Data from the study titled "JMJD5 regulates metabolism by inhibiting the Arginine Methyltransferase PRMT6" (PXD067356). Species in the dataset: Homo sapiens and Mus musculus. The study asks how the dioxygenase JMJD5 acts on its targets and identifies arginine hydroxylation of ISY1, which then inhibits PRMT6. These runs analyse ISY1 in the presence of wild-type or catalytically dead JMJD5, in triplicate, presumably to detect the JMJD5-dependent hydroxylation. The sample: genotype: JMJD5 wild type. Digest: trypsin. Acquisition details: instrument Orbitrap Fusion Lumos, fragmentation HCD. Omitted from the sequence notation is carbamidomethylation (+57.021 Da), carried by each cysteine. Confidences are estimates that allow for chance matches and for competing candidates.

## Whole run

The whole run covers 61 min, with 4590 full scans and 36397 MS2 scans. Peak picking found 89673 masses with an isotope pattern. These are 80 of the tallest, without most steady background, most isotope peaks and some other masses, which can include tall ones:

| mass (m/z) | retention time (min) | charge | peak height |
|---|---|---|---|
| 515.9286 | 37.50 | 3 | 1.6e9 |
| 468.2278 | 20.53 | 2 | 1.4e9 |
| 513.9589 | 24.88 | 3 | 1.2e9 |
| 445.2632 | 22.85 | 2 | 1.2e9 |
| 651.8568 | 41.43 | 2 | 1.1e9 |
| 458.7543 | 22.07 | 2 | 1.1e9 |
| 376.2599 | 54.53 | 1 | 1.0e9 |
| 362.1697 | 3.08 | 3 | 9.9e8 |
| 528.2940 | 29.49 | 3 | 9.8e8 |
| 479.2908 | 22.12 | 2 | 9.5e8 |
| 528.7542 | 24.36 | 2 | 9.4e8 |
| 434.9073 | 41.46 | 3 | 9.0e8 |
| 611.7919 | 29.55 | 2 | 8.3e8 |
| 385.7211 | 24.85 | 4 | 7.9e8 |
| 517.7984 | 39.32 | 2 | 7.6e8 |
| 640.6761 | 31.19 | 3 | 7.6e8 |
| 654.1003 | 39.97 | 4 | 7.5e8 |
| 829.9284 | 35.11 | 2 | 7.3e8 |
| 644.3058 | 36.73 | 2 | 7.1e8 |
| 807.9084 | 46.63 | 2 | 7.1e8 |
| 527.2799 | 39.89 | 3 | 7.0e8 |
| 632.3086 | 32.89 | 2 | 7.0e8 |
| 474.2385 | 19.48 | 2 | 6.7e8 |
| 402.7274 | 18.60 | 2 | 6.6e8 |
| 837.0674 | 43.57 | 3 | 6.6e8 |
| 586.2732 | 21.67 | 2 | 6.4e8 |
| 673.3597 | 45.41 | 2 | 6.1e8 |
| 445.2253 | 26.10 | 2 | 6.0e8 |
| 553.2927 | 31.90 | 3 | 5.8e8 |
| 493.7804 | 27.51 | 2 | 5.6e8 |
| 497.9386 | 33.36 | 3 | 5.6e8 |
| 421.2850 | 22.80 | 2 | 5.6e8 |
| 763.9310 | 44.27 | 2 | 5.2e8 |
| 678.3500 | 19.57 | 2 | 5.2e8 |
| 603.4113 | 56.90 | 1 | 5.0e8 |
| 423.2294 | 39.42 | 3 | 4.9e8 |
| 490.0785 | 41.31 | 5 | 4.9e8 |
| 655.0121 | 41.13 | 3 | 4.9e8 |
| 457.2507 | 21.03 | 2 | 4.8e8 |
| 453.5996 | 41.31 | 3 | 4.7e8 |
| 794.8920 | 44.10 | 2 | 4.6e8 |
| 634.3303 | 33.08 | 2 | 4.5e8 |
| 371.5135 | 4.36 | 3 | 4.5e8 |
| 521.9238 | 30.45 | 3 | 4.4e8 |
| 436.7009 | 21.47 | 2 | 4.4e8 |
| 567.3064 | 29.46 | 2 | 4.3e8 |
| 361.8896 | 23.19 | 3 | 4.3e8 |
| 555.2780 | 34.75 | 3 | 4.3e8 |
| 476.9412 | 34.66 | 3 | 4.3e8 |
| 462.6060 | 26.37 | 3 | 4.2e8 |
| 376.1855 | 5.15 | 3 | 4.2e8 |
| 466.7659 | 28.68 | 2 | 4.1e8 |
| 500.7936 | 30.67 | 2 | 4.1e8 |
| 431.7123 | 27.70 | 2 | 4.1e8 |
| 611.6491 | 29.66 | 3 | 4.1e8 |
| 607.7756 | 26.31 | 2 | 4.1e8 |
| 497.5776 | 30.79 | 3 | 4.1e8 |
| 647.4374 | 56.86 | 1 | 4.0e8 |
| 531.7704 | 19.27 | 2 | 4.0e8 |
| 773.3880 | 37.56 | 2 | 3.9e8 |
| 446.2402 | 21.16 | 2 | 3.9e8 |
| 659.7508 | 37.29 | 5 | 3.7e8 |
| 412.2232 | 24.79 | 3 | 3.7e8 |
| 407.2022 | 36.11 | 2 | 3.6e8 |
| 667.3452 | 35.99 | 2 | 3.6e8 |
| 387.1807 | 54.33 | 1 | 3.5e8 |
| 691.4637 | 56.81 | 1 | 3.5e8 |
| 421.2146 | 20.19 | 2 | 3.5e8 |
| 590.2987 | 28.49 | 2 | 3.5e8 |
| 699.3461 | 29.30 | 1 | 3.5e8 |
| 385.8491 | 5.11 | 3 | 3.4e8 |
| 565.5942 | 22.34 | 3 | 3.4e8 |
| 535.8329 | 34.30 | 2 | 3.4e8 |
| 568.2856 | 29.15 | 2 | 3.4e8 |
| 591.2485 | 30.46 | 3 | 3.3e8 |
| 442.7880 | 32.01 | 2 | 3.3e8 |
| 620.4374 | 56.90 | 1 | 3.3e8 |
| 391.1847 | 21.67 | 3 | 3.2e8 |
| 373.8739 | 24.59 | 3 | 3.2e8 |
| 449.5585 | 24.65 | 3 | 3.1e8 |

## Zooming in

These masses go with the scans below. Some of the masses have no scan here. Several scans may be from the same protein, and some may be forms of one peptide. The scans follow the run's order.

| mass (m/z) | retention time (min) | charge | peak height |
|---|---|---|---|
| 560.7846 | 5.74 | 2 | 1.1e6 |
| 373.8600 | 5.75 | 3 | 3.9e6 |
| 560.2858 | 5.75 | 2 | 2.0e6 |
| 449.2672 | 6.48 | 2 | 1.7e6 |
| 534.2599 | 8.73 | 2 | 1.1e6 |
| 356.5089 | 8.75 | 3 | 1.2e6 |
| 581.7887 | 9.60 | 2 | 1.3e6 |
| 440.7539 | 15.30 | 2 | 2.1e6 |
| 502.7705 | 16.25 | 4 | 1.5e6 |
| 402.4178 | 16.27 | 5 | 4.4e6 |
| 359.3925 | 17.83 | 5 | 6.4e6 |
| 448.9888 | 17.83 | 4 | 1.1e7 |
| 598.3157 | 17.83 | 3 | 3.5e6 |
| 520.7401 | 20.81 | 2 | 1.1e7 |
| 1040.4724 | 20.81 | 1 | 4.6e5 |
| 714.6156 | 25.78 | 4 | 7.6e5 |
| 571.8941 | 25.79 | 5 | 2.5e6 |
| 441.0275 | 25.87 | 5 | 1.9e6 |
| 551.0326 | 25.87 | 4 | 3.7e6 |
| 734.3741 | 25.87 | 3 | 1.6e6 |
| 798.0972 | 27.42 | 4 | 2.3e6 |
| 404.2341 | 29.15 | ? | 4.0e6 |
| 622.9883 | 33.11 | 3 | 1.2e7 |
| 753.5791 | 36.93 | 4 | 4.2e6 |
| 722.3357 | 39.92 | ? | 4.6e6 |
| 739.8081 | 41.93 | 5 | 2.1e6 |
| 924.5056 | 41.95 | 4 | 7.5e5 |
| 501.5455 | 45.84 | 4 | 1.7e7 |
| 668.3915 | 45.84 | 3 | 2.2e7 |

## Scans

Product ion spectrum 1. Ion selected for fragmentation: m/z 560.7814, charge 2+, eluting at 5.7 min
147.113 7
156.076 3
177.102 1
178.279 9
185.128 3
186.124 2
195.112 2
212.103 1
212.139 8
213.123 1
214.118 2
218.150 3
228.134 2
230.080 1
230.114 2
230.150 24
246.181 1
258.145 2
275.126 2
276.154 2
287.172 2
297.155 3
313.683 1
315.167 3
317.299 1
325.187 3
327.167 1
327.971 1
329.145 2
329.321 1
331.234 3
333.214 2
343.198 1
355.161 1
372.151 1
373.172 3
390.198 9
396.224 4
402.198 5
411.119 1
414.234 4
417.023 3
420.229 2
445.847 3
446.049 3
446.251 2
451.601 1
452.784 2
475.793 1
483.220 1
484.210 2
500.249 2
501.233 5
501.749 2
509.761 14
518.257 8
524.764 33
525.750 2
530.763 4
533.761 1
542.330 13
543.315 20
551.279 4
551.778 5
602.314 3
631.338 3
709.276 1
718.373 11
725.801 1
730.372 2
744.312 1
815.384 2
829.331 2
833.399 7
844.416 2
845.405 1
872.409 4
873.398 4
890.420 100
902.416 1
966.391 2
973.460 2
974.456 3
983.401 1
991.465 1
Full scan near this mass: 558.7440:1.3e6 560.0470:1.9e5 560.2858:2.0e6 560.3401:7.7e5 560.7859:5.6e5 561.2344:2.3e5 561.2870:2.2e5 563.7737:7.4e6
Putative peptide: TKGDSIQNEK via the M+1 peak - 90%
Assignments: {"147.113": "y1", "186.124": "internal KG", "212.139": "b2-H2O", "213.123": "b2-NH3", "230.150": "b2", "258.145": "y2-H2O", "276.154": "y2", "287.172": "b3", "372.151": "internal QNE", "373.172": "y3-NH3", "390.198": "y3", "402.198": "b4", "500.249": "y4-H2O", "501.233": "y4-NH3", "509.761": "y9^2", "518.257": "y4", "551.279": "precursor-H2O^2", "551.778": "precursor-NH3^2", "602.314": "b6", "631.338": "y5", "718.373": "y6", "730.372": "b7", "815.384": "y7-H2O", "833.399": "y7", "844.416": "b8", "872.409": "y8-H2O", "873.398": "y8-NH3", "890.420": "y8", "973.460": "b9", "974.456": "b9+i"}

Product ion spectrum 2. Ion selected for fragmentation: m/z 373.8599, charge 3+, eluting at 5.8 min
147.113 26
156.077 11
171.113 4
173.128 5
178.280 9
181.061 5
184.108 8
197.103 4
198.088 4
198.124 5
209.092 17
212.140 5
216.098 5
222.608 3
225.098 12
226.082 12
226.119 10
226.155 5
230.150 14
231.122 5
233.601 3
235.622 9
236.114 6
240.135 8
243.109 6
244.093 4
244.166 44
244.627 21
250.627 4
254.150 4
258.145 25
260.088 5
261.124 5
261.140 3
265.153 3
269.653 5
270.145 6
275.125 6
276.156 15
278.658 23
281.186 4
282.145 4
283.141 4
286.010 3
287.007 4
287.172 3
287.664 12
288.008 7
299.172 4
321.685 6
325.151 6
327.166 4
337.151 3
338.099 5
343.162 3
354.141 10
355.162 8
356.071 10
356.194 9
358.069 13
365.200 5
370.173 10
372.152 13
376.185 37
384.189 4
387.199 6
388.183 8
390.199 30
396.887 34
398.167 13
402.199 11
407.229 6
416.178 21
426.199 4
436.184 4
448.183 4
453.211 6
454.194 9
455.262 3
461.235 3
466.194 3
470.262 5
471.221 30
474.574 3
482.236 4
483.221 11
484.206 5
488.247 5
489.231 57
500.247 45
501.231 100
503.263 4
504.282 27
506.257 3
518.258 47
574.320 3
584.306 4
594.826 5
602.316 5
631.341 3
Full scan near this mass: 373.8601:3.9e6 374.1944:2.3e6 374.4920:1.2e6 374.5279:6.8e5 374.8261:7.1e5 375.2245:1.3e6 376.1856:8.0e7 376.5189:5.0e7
Putative peptide: TKGDSIQNEK - 99%
Assignments: {"147.113": "y1", "212.140": "b2-H2O", "216.098": "internal NE-CO", "226.082": "internal NE-H2O", "230.150": "b2", "236.114": "b5-H2O^2", "243.109": "internal QN", "244.093": "internal NE", "250.627": "y4-H2O^2", "258.145": "y2-H2O", "260.088": "internal GDS", "270.145": "b3-NH3", "276.156": "y2", "287.172": "b3", "354.141": "internal QNE-H2O", "356.194": "internal IQN", "372.152": "internal QNE", "384.189": "b4-H2O", "388.183": "internal KGDS", "390.199": "y3", "402.199": "b4", "461.235": "a5", "471.221": "b5-H2O", "489.231": "b5", "500.247": "y4-H2O", "501.231": "y4-NH3", "518.258": "y4", "574.320": "a6", "584.306": "b6-H2O", "602.316": "b6", "631.341": "y5"}

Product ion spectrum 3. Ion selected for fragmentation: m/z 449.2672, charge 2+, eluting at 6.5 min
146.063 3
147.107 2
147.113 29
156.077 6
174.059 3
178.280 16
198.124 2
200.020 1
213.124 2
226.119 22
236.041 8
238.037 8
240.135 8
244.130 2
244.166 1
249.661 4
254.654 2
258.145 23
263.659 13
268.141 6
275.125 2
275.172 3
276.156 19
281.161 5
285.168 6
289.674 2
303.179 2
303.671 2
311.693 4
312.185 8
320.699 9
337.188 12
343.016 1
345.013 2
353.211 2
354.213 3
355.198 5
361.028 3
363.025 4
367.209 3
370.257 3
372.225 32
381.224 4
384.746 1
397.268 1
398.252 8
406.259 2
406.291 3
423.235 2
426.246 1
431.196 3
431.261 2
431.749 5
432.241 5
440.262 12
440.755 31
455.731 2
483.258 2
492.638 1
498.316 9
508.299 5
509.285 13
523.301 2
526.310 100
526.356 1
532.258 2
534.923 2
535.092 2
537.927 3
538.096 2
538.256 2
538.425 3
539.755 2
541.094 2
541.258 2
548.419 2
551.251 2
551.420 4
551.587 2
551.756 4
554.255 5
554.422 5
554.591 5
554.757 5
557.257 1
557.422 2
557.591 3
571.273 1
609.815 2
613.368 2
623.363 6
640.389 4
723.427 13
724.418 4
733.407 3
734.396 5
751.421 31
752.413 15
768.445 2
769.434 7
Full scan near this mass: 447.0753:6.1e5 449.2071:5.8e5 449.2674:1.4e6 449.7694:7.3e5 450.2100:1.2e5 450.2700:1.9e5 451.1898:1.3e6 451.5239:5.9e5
Putative peptide: QRIQPQK - 95%
Assignments: {"147.113": "y1", "198.124": "internal QP-CO", "226.119": "internal QP", "254.654": "b4-H2O^2", "258.145": "y2-NH3", "263.659": "b4^2", "268.141": "b2-NH3", "275.172": "y2", "285.168": "b2", "303.179": "b5-H2O^2", "303.671": "b5-NH3^2", "312.185": "b5^2", "354.213": "y3-H2O", "355.198": "y3-NH3", "367.209": "b6-H2O^2", "370.257": "a3", "372.225": "y3", "381.224": "b3-NH3", "398.252": "b3", "440.262": "precursor-H2O^2", "440.755": "precursor-NH3^2", "483.258": "y4-NH3", "498.316": "a4", "508.299": "b4-H2O", "509.285": "b4-NH3", "526.310": "b4", "613.368": "y5", "623.363": "b5", "723.427": "a6", "733.407": "b6-H2O", "734.396": "b6-NH3", "751.421": "b6"}

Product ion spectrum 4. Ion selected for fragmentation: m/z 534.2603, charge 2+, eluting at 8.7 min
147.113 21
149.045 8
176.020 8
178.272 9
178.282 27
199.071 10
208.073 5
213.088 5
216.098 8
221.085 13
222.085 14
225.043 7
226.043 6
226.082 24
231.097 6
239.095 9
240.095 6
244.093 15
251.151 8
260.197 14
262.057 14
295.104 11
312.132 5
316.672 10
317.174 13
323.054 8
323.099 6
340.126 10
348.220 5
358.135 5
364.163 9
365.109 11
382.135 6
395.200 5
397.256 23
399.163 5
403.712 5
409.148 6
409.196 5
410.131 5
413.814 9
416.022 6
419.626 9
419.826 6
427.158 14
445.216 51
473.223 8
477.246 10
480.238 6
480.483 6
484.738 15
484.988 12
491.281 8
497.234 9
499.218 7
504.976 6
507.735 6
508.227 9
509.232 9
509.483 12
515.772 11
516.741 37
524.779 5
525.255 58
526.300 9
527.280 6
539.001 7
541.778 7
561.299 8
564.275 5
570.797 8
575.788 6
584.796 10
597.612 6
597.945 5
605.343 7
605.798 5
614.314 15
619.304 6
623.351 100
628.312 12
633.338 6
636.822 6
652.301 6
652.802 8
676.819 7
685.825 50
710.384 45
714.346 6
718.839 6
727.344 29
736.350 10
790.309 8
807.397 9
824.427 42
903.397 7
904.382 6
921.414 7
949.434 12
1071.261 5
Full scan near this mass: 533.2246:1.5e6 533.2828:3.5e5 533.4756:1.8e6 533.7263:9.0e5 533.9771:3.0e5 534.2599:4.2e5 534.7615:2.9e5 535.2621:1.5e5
Putative peptide: ENNSPEHLK - 99%
Assignments: {"147.113": "y1", "216.098": "a2", "226.082": "b2-H2O", "244.093": "b2", "260.197": "y2", "340.126": "b3-H2O", "358.135": "b3", "364.163": "internal PEH", "397.256": "y3", "403.712": "y7-H2O^2", "427.158": "b4-H2O", "477.246": "internal PEHL", "525.255": "precursor-H2O^2", "526.300": "y4", "605.343": "y5-H2O", "623.351": "y5", "710.384": "y6", "790.309": "b7-H2O", "807.397": "y7-NH3", "824.427": "y7", "903.397": "b8-H2O", "904.382": "b8-NH3", "921.414": "b8"}

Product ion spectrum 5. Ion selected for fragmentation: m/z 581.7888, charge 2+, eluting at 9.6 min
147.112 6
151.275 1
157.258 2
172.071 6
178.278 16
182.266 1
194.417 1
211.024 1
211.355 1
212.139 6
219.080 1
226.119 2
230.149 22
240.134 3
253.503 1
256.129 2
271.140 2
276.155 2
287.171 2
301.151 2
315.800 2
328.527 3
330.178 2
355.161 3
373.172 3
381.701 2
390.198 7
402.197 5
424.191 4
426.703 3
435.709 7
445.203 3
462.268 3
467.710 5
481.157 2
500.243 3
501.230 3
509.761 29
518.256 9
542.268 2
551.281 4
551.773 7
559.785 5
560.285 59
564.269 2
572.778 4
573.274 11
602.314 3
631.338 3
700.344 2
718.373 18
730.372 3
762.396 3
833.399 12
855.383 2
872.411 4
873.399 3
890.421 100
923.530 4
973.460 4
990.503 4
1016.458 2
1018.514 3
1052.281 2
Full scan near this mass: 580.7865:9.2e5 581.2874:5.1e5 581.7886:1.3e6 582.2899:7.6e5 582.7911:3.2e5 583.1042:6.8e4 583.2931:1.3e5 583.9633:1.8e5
Against scan 2, the neutral mass is about 43.01 Da heavier. The peaks in common include scan 2's y1, y2, y3, y4 and y5. Moved by the same mass: that scan's b3 to 330.178, b4 to 445.203.
Putative peptide: [Carbamyl]-TKGDSIQNEK - 85% or none of these - 15%
Assignments: {"147.112": "y1", "256.129": "b2-NH3", "276.155": "y2", "301.151": "internal KGD", "330.178": "b3", "373.172": "y3-NH3", "390.198": "y3", "445.203": "b4", "500.243": "y4-H2O", "501.230": "y4-NH3", "509.761": "y9^2", "518.256": "y4", "572.778": "precursor-H2O^2", "573.274": "precursor-NH3^2", "631.338": "y5", "718.373": "y6", "833.399": "y7", "872.411": "y8-H2O", "873.399": "y8-NH3", "890.421": "y8", "1016.458": "b9", "1018.514": "y9"}

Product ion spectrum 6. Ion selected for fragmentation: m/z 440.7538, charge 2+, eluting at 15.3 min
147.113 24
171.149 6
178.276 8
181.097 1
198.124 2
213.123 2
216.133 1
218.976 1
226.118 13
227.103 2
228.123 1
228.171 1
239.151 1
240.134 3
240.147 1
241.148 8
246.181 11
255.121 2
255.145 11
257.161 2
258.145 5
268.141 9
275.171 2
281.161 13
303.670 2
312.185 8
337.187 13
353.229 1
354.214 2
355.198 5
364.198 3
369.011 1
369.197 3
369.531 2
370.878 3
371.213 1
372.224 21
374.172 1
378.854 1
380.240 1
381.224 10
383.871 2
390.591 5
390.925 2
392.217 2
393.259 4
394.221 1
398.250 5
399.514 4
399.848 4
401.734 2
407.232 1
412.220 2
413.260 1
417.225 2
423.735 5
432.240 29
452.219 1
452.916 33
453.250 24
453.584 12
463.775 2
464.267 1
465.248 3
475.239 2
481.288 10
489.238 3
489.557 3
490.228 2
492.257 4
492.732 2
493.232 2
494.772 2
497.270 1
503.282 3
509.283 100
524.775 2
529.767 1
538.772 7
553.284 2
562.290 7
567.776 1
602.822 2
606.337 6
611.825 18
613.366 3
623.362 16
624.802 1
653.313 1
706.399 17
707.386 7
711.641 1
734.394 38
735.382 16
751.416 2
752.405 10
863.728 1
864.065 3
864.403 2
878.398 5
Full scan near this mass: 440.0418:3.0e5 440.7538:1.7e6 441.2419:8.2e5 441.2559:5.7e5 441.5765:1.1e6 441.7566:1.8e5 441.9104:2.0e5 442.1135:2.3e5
Compared with scan 3, this peptide measures about 17.03 Da lighter. Recurring here: scan 3's y1, y2, y3 and y5. Moved by the same mass, divided by the ion's charge: that scan's b2 to 268.141, b3 to 381.224, b4 to 509.283, b4^2 to 255.145, b5 to 606.337.
Putative peptide: [Gln->pyro-Glu]-QRIQPQK - 95%
Assignments: {"147.113": "y1", "198.124": "internal QP-CO", "226.118": "internal QP", "240.147": "a2", "255.145": "b4^2", "257.161": "y2-H2O", "258.145": "y2-NH3", "268.141": "b2", "275.171": "y2", "303.670": "b5^2", "353.229": "a3", "354.214": "y3-H2O", "355.198": "y3-NH3", "364.198": "b3-NH3", "372.224": "y3", "381.224": "b3", "398.250": "internal RIQ", "432.240": "precursor-NH3^2", "481.288": "a4", "492.257": "b4-NH3", "509.283": "b4", "606.337": "b5", "613.366": "y5", "706.399": "a6", "734.394": "b6"}

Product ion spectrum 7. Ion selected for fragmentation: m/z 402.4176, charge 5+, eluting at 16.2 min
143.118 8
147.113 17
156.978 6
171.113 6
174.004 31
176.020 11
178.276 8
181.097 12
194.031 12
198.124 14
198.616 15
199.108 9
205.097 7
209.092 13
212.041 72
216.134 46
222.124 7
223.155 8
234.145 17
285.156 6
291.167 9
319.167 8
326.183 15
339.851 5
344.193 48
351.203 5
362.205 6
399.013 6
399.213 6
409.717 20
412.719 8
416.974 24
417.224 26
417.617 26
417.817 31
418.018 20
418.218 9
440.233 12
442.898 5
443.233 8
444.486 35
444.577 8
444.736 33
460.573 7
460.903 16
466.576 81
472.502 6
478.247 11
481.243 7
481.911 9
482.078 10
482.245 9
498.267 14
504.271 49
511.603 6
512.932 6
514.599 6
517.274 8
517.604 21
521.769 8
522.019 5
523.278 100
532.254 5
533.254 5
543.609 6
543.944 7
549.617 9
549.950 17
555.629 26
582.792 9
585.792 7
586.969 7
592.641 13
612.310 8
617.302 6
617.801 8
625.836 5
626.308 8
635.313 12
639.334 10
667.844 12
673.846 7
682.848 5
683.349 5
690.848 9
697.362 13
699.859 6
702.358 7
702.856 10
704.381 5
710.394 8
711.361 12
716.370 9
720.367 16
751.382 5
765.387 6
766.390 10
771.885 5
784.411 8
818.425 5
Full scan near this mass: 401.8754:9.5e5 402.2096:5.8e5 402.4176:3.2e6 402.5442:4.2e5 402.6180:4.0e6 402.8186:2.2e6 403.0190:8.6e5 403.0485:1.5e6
Putative peptide: SKQPGLARSQHNRWAGSK - 99%
Assignments: {"147.113": "y1", "198.124": "b2-H2O", "199.108": "b2-NH3", "216.134": "b2", "234.145": "y2", "291.167": "y3", "319.167": "y8^3", "326.183": "b3-H2O", "344.193": "b3", "362.205": "y4", "399.013": "precursor-NH3^5", "399.213": "precursor-NH3^5+i", "409.717": "y7^2", "442.898": "y11^3", "443.233": "internal ARSQ", "466.576": "y12^3", "478.247": "y8^2", "481.243": "b5-NH3", "498.267": "b5", "504.271": "y13^3", "523.278": "y14^3", "555.629": "y15^3", "585.792": "y10^2", "690.848": "y12-NH3^2", "704.381": "y6", "784.411": "y14^2", "818.425": "y7"}

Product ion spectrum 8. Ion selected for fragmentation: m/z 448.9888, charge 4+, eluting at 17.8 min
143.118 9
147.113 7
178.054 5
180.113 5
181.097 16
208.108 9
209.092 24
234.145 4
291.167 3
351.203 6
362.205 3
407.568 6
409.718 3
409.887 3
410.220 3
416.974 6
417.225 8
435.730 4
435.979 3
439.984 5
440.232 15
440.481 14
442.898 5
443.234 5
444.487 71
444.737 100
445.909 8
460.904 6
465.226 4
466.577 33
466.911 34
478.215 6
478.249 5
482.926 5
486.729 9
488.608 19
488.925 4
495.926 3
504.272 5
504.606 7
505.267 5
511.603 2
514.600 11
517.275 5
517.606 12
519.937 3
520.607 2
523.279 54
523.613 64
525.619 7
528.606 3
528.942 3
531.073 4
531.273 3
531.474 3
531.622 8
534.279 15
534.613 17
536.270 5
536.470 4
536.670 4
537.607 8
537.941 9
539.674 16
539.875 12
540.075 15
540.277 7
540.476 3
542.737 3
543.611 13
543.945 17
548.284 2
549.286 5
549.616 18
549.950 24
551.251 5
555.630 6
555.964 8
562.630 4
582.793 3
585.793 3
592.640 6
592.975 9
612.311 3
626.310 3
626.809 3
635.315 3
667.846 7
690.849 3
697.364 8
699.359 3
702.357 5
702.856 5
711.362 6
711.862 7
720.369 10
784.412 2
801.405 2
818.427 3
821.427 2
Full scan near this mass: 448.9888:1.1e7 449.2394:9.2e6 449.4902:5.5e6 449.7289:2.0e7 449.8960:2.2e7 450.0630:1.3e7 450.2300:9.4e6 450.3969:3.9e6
Relative to scan 7, the neutral mass is about 215.13 Da lighter. The peaks in common include that scan's y8^2, y10^2, y11^3, y12^3, y13^3, y14^2, y14^3 and y15^3.
Putative peptide: QPGLARSQHNRWAGSK - 99%
Assignments: {"147.113": "y1", "208.108": "b2-H2O", "209.092": "b2-NH3", "234.145": "y2", "291.167": "y3", "362.205": "y4", "409.718": "y7^2", "416.974": "y15^4", "417.225": "y15^4+i", "442.898": "y11^3", "443.234": "internal ARSQ", "444.487": "precursor-H2O^4", "444.737": "precursor-NH3^4", "466.577": "y12^3", "466.911": "y12^3+i", "478.249": "y8^2", "504.272": "y13^3", "504.606": "y13^3+i", "520.607": "b14^3", "523.279": "y14^3", "523.613": "y14^3+i", "536.270": "internal QHNR", "548.284": "y5", "549.616": "b15^3", "549.950": "b15^3+i", "555.630": "y15^3", "555.964": "y15^3+i", "585.793": "y10^2", "690.849": "y12-NH3^2", "699.359": "y12^2", "784.412": "y14^2", "801.405": "y7-NH3", "818.427": "y7", "821.427": "b8-NH3"}

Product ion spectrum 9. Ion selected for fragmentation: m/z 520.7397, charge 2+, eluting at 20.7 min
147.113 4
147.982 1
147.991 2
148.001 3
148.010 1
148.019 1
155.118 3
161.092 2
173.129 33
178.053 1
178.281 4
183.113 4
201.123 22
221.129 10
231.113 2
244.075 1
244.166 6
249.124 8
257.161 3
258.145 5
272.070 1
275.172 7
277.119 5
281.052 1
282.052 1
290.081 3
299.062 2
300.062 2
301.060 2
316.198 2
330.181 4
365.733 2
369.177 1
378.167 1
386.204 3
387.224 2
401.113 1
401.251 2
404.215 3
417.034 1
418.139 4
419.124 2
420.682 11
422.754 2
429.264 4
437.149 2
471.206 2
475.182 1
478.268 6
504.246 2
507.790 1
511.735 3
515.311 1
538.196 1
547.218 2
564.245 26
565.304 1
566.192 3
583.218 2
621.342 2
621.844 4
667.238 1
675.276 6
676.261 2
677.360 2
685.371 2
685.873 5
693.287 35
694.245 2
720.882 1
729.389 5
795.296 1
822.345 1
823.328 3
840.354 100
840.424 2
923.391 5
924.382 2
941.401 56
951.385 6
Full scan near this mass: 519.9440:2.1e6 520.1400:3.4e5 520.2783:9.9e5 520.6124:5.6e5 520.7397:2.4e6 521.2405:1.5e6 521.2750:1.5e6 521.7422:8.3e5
Putative peptide: VTFECEQK - 99%
Assignments: {"147.113": "y1", "173.129": "a2", "183.113": "b2-H2O", "201.123": "b2", "221.129": "internal TF-CO", "231.113": "internal TF-H2O", "249.124": "internal TF", "257.161": "y2-H2O", "258.145": "y2-NH3", "272.070": "internal EC-H2O", "275.172": "y2", "277.119": "internal FE", "290.081": "internal EC", "330.181": "b3-H2O", "378.167": "internal TFE", "386.204": "y3-H2O", "401.113": "internal ECE-H2O", "404.215": "y3", "418.139": "internal CEQ", "419.124": "internal ECE", "420.682": "y6^2", "437.149": "internal FEC", "471.206": "y7^2", "511.735": "precursor-H2O^2", "538.196": "internal TFEC", "547.218": "y4-NH3", "564.245": "y4", "566.192": "internal FECE", "675.276": "y5-H2O", "676.261": "y5-NH3", "693.287": "y5", "822.345": "y6-H2O", "823.328": "y6-NH3", "840.354": "y6", "923.391": "y7-H2O", "924.382": "y7-NH3", "941.401": "y7"}

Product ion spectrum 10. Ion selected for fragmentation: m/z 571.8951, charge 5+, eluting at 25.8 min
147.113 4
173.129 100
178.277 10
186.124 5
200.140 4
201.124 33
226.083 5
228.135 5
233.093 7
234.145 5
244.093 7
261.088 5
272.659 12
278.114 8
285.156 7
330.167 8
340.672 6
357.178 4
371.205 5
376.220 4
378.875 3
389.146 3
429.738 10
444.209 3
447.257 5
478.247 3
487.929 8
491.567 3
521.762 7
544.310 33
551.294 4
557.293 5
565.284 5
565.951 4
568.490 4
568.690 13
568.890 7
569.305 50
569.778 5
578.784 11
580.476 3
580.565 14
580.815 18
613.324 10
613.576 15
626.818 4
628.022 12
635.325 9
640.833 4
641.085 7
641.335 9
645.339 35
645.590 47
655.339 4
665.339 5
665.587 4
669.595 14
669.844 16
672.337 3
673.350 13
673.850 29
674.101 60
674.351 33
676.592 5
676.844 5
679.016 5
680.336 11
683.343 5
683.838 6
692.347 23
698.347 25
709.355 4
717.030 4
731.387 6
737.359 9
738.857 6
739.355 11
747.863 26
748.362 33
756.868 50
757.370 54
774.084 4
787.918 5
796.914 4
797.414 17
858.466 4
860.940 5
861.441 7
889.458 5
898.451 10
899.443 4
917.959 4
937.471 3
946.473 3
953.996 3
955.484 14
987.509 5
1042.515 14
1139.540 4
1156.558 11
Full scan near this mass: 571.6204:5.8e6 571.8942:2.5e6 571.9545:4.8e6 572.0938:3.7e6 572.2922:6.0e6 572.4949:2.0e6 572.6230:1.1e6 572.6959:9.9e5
Putative peptide: YNQMPVRHSRNLQLMEGKEPATGAK - 90%
Assignments: {"147.113": "y1", "200.140": "y2-H2O", "201.124": "y2-NH3", "261.088": "b2-NH3", "272.659": "y6^2", "278.114": "b2", "376.220": "y4", "389.146": "b3-NH3", "429.738": "y9^2", "447.257": "y5", "544.310": "y6", "568.490": "precursor-NH3^5", "568.690": "precursor-NH3^5+i", "568.890": "precursor-NH3^5+2i", "655.339": "y7-H2O", "673.350": "y7", "858.466": "y9", "860.940": "b14-NH3^2", "861.441": "b14-NH3^2+i", "987.509": "y10"}
Further peaks fit a co-eluting peptide: SLENLNSGTVEPTHSK/3 at m/z 571.62, with y2 234.145, b3 330.167, y3 371.205, b4 444.209, b5 557.293, y5 569.305, y6 698.347, y7 797.414, y9 955.484, y10 1042.515, y11 1156.558

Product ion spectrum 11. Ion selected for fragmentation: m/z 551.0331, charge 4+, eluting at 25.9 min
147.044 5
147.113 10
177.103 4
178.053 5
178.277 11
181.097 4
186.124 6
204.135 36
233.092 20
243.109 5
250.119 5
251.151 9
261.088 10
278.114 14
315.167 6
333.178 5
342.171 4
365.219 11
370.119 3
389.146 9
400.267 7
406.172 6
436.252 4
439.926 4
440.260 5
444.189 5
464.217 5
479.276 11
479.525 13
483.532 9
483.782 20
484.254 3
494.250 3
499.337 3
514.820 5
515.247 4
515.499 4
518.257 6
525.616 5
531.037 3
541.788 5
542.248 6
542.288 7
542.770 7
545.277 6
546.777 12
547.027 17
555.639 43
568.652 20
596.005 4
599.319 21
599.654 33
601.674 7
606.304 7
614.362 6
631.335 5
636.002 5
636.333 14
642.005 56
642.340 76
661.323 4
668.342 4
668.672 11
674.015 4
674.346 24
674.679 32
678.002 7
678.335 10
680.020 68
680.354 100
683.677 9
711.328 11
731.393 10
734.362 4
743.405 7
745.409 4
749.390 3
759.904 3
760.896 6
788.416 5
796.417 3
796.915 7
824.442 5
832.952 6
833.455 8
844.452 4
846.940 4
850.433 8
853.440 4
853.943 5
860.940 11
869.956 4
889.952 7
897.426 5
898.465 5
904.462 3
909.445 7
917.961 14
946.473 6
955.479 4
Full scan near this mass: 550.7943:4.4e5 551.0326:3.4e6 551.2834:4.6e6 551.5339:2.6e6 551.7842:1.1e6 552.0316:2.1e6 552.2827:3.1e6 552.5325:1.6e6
Against scan 10, the neutral mass is about 654.34 Da lighter. Shared peaks include scan 10's b2 and y1. Moved by the same mass: scan 10's y9 to 204.135 (y2 here), y10 to 333.178 (y3 here).
Putative peptide: YNQMPVRHSRNLQLMEGK - 90%
Assignments: {"147.113": "y1", "186.124": "y2-H2O", "204.135": "y2", "250.119": "a2", "261.088": "b2-NH3", "278.114": "b2", "315.167": "y3-H2O", "333.178": "y3", "389.146": "b3-NH3", "406.172": "b3", "464.217": "y4", "546.777": "precursor-NH3^4", "547.027": "precursor-NH3^4+i", "555.639": "y14^3", "599.319": "y15^3", "599.654": "y15^3+i", "642.005": "y16^3", "642.340": "y16^3+i", "680.020": "y17^3", "680.354": "y17^3+i", "824.442": "y14-NH3^2", "832.952": "y14^2", "833.455": "y14^2+i", "860.940": "b14-NH3^2"}

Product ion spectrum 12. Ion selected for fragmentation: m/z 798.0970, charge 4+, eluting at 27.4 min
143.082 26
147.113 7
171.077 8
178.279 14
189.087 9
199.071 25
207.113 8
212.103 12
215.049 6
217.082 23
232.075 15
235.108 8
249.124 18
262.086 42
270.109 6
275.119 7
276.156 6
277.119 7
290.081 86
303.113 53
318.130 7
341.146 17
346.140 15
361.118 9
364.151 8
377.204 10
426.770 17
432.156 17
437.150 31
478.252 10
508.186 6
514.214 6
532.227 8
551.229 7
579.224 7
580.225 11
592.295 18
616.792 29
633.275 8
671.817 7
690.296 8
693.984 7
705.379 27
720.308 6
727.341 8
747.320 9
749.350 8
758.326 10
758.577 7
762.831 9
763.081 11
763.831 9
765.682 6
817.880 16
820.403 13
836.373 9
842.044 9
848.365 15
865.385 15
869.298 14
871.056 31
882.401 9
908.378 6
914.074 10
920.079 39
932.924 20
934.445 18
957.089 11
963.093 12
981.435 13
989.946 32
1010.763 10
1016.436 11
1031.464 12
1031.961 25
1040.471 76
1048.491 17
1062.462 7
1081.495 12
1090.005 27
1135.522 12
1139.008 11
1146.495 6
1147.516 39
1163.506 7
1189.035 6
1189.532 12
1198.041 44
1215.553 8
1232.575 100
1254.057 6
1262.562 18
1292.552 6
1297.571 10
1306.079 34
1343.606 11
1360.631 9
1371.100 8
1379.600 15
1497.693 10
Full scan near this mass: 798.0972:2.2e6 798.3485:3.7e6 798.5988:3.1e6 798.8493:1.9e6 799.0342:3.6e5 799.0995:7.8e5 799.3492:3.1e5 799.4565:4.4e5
Putative peptide: AACEFSETDVTNTEHHQPSNNDLNTTEK - 99%
Assignments: {"143.082": "b2", "147.113": "y1", "189.087": "internal SE-CO", "199.071": "internal SE-H2O", "207.113": "internal FS-CO", "217.082": "internal SE", "232.075": "internal AC", "235.108": "internal FS", "249.124": "internal EF-CO", "262.086": "internal CE-CO", "275.119": "a3", "276.156": "y2", "277.119": "internal EF", "290.081": "internal CE", "303.113": "b3", "318.130": "internal SET", "346.140": "internal EFS-H2O", "361.118": "internal ACE", "364.151": "internal EFS", "377.204": "y3", "432.156": "b4", "437.150": "internal CEF", "478.252": "y4", "508.186": "internal ACEF", "532.227": "internal EHHQ", "551.229": "a5", "579.224": "b5", "592.295": "y5", "616.792": "y11^2", "671.817": "y12-H2O^2", "693.984": "y18^3", "705.379": "y6", "749.350": "y13^2", "817.880": "y14^2", "820.403": "y7", "842.044": "y22^3", "871.056": "y23^3", "882.401": "y15^2", "920.079": "y24^3", "932.924": "y16^2", "934.445": "y8", "963.093": "y25^3", "981.435": "y17-NH3^2", "989.946": "y17^2", "1016.436": "y26^3", "1031.464": "y9-NH3", "1031.961": "y18-NH3^2", "1040.471": "y18^2", "1048.491": "y9", "1081.495": "y19-NH3^2", "1090.005": "y19^2", "1135.522": "y10", "1139.008": "y20-NH3^2", "1147.516": "y20^2", "1189.035": "y21-H2O^2", "1189.532": "y21-NH3^2", "1198.041": "y21^2", "1215.553": "y11-NH3", "1232.575": "y11", "1254.057": "y22-NH3^2", "1262.562": "y22^2", "1297.571": "y23-NH3^2", "1306.079": "y23^2", "1343.606": "y12-NH3", "1360.631": "y12", "1371.100": "y24-NH3^2", "1497.693": "y13"}

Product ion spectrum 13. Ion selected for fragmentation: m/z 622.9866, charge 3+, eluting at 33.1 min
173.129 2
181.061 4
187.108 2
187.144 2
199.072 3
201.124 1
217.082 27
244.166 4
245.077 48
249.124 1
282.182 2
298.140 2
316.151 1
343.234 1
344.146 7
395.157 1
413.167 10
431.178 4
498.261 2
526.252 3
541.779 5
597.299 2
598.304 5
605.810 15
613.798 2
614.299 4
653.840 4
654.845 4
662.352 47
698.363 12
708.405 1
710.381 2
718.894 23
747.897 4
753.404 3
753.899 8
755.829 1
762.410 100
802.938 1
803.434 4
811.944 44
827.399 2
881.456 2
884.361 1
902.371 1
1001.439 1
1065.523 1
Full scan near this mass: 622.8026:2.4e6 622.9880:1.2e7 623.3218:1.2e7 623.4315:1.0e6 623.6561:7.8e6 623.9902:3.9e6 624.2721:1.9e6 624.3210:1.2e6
Putative peptide: DEVSIIQSMGYRNRAK - 90%
Assignments: {"187.108": "internal VS", "201.124": "y2-NH3", "217.082": "a2", "245.077": "b2", "316.151": "a3", "344.146": "b3", "413.167": "b4-H2O", "431.178": "b4", "498.261": "y8^2", "526.252": "b5-H2O", "541.779": "y9^2", "597.299": "y10-NH3^2", "605.810": "y10^2", "653.840": "y11-NH3^2", "662.352": "y11^2", "710.381": "y12-NH3^2", "718.894": "y12^2", "753.404": "y13-H2O^2", "753.899": "y13-NH3^2", "762.410": "y13^2", "802.938": "y14-H2O^2", "803.434": "y14-NH3^2", "811.944": "y14^2", "1065.523": "y9-NH3"}

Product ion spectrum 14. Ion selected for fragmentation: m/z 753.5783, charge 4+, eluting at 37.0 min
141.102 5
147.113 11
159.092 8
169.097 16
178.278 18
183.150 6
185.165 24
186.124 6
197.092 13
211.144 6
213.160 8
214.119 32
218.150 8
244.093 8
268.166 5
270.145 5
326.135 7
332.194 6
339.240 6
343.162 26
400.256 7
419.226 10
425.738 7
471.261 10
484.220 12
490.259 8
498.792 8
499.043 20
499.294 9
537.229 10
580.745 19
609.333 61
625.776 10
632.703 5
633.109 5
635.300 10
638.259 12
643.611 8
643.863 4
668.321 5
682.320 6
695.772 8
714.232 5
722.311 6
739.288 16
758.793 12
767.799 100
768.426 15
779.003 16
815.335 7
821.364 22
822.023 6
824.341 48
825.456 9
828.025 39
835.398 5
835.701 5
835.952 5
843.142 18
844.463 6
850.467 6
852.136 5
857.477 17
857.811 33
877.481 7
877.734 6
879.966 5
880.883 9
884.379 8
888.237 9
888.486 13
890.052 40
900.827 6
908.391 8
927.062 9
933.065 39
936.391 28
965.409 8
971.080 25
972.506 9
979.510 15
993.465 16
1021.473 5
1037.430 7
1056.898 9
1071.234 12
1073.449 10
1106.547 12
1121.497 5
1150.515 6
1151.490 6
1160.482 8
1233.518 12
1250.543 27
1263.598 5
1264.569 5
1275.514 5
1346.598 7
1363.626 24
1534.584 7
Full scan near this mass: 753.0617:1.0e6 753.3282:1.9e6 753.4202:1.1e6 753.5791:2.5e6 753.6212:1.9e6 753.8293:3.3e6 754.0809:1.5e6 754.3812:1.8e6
Putative peptide: VNEWFSRSDELLGSDDSHDGESESNAK via the M+1 peak - 99%
Assignments: {"147.113": "y1", "159.092": "imm(W)", "186.124": "a2", "197.092": "b2-NH3", "214.119": "b2", "218.150": "y2", "244.093": "internal NE", "326.135": "b3-NH3", "332.194": "y3", "343.162": "b3", "419.226": "y4", "537.229": "y10^2", "580.745": "y11^2", "625.776": "b10^2", "635.300": "y6", "638.259": "y12^2", "682.320": "b11^2", "695.772": "y13^2", "739.288": "y14^2", "758.793": "y15-H2O^2", "767.799": "y15^2", "779.003": "y22^3", "815.335": "y16-H2O^2", "821.364": "y8", "824.341": "y16^2", "828.025": "y23^3", "880.883": "y17^2", "890.052": "y24^3", "933.065": "y25^3", "936.391": "y9", "971.080": "y26^3", "1037.430": "y20-H2O^2", "1073.449": "y10", "1121.497": "b9", "1160.482": "y11", "1233.518": "b10-NH3", "1250.543": "b10", "1275.514": "y12", "1346.598": "b11-NH3", "1363.626": "b11", "1534.584": "y15"}

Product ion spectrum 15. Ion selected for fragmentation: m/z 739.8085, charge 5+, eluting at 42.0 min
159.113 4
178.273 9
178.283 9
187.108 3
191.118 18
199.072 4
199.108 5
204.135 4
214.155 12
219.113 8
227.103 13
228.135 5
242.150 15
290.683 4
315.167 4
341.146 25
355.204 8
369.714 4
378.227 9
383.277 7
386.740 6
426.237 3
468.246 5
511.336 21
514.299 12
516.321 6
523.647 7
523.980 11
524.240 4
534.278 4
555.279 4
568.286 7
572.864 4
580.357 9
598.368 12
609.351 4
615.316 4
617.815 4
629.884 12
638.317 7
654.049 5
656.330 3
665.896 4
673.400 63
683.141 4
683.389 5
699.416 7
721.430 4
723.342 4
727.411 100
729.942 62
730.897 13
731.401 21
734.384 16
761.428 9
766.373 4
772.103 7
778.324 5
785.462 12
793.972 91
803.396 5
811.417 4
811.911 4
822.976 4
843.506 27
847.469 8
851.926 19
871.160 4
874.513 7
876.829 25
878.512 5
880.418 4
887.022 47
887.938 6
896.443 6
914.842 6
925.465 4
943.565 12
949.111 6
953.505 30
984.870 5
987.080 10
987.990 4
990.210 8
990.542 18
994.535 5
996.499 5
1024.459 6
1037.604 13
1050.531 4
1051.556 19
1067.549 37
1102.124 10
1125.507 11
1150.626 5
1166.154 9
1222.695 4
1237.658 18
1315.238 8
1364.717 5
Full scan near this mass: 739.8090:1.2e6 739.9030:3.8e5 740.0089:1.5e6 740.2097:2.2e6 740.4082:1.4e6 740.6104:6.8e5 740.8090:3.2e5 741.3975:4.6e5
Putative peptide: RLLQSEPENPSLQETSLSVQLSNLGTVRTLRTK - 99%
Assignments: {"159.113": "internal SV-CO", "187.108": "internal SV", "199.108": "internal EP-CO", "214.155": "internal LQ-CO", "227.103": "internal EP", "228.135": "internal VQ", "242.150": "internal LQ", "290.683": "b5-H2O^2", "315.167": "internal SVQ", "341.146": "internal PEN", "355.204": "b6-H2O^2", "383.277": "b3", "426.237": "internal PSLQ", "468.246": "b8-H2O^2", "511.336": "b4", "516.321": "y9^2", "534.278": "b9^2", "555.279": "internal PSLQE", "572.864": "y10^2", "580.357": "b5-H2O", "598.368": "b5", "629.884": "y11^2", "638.317": "internal PENPSL", "656.330": "internal PSLQET", "673.400": "y12^2", "699.416": "a6", "721.430": "y13-NH3^2", "727.411": "b6", "729.942": "y13^2", "785.462": "y14-NH3^2", "793.972": "y14^2", "811.417": "b14^2", "843.506": "y15^2", "876.829": "y24^3", "878.512": "y16-NH3^2", "887.022": "y16^2", "896.443": "b16-H2O^2", "914.842": "y25^3", "943.565": "y17^2", "953.505": "b8", "987.080": "y18^2", "990.210": "y27^3", "990.542": "y27^3+i", "996.499": "b18-H2O^2", "1037.604": "y19^2", "1050.531": "b9-NH3", "1067.549": "b9", "1102.124": "y20^2", "1166.154": "y21^2", "1222.695": "y22^2", "1364.717": "b12"}

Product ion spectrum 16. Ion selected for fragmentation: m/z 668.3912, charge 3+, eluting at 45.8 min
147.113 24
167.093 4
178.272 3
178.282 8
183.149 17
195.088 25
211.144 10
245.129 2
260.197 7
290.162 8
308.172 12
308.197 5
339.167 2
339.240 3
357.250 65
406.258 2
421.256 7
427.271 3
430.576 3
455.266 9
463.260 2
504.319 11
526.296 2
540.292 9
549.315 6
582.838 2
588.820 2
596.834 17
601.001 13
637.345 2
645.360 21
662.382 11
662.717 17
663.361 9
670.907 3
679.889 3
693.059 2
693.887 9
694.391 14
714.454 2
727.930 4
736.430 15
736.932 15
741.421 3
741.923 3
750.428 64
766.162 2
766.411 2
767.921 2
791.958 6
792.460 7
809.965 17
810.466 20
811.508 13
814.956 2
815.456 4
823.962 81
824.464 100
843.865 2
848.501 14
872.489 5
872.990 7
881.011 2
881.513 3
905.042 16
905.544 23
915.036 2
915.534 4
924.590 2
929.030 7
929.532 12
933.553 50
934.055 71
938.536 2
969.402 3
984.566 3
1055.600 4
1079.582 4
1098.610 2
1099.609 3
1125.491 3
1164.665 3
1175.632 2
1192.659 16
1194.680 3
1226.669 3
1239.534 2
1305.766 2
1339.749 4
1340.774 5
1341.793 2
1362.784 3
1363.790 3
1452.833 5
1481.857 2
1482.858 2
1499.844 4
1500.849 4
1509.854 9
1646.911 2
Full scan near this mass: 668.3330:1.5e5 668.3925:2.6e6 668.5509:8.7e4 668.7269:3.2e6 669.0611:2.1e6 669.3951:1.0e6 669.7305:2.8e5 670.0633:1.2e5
Putative peptide: HGLLQNPYRIPPLFPIK - 99%
Assignments: {"147.113": "y1", "167.093": "a2", "183.149": "internal IP-CO", "195.088": "b2", "211.144": "internal IP", "245.129": "internal FP", "260.197": "y2", "290.162": "b3-H2O", "308.172": "b3", "308.197": "internal IPP", "339.240": "y3-H2O", "357.250": "y3", "406.258": "y7^2", "421.256": "b4", "455.266": "internal PPLF", "504.319": "y4", "540.292": "b9^2", "549.315": "b5", "596.834": "b10^2", "645.360": "b11^2", "662.382": "precursor-H2O^3", "662.717": "precursor-NH3^3", "663.361": "b6", "670.907": "y11^2", "693.887": "b12^2", "694.391": "b12^2+i", "714.454": "y6", "727.930": "y12^2", "741.421": "b13-H2O^2", "741.923": "b13-H2O^2+i", "750.428": "b13^2", "791.958": "y13^2", "792.460": "y13^2+i", "811.508": "y7", "814.956": "b14-H2O^2", "815.456": "b14-NH3^2", "823.962": "b14^2", "824.464": "b14^2+i", "848.501": "y14^2", "872.489": "b15^2", "872.990": "b15^2+i", "905.042": "y15^2", "905.544": "y15^2+i", "924.590": "y8", "929.030": "b16^2", "929.532": "b16^2+i", "933.553": "y16^2", "934.055": "y16^2+i", "1079.582": "b9", "1164.665": "a10", "1175.632": "b10-NH3", "1192.659": "b10", "1499.844": "b13", "1500.849": "b13+i", "1646.911": "b14"}

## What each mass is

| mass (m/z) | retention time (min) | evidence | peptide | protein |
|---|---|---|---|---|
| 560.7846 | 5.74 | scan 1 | TKGDSIQNEK via the M+1 peak | BRCA1 |
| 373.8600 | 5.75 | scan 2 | TKGDSIQNEK | BRCA1 |
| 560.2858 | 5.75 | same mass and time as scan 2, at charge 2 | TKGDSIQNEK | BRCA1 |
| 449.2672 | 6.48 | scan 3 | QRIQPQK | BRCA1 |
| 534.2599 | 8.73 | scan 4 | ENNSPEHLK | BRCA1 |
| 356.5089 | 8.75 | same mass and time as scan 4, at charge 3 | ENNSPEHLK | BRCA1 |
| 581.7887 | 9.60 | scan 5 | [Carbamyl]-TKGDSIQNEK | BRCA1 |
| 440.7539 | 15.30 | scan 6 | [Gln->pyro-Glu]-QRIQPQK | BRCA1 |
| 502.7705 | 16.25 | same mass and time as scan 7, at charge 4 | SKQPGLARSQHNRWAGSK | BRCA1 |
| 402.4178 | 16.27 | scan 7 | SKQPGLARSQHNRWAGSK | BRCA1 |
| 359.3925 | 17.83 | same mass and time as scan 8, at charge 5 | QPGLARSQHNRWAGSK | BRCA1 |
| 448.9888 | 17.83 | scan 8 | QPGLARSQHNRWAGSK | BRCA1 |
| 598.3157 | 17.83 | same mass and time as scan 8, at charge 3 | QPGLARSQHNRWAGSK | BRCA1 |
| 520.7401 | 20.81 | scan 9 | VTFECEQK | BRCA1 |
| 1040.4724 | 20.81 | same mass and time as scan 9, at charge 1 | VTFECEQK | BRCA1 |
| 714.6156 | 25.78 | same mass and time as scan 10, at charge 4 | YNQMPVRHSRNLQLMEGKEPATGAK | BRCA1 |
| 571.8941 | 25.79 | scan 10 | YNQMPVRHSRNLQLMEGKEPATGAK | BRCA1 |
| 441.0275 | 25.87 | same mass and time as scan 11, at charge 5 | YNQMPVRHSRNLQLMEGK | BRCA1 |
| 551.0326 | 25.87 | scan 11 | YNQMPVRHSRNLQLMEGK | BRCA1 |
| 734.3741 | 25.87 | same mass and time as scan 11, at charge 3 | YNQMPVRHSRNLQLMEGK | BRCA1 |
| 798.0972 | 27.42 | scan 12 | AACEFSETDVTNTEHHQPSNNDLNTTEK | BRCA1 |
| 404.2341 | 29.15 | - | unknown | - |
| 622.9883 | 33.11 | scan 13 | DEVSIIQSMGYRNRAK | BRCA1 |
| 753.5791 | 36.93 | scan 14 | VNEWFSRSDELLGSDDSHDGESESNAK via the M+1 peak | BRCA1 |
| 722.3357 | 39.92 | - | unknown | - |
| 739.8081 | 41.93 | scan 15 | RLLQSEPENPSLQETSLSVQLSNLGTVRTLRTK | BRCA1 |
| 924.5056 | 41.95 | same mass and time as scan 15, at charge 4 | RLLQSEPENPSLQETSLSVQLSNLGTVRTLRTK | BRCA1 |
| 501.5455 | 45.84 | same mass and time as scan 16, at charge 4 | HGLLQNPYRIPPLFPIK | BRCA1 |
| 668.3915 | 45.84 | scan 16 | HGLLQNPYRIPPLFPIK | BRCA1 |

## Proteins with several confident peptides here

- Scans 1, 2, 3, 4, 5, 6, 7, 8, 9, 10, 11, 12, 13, 14, 15 and 16: 13 peptides of Breast cancer type 1 susceptibility protein (BRCA1, P38398). These scans cover residues 111-175, 224-251, 308-325, 382-408, 557-566, 655-679, 899-906 and 971-987 of its 1863 residues.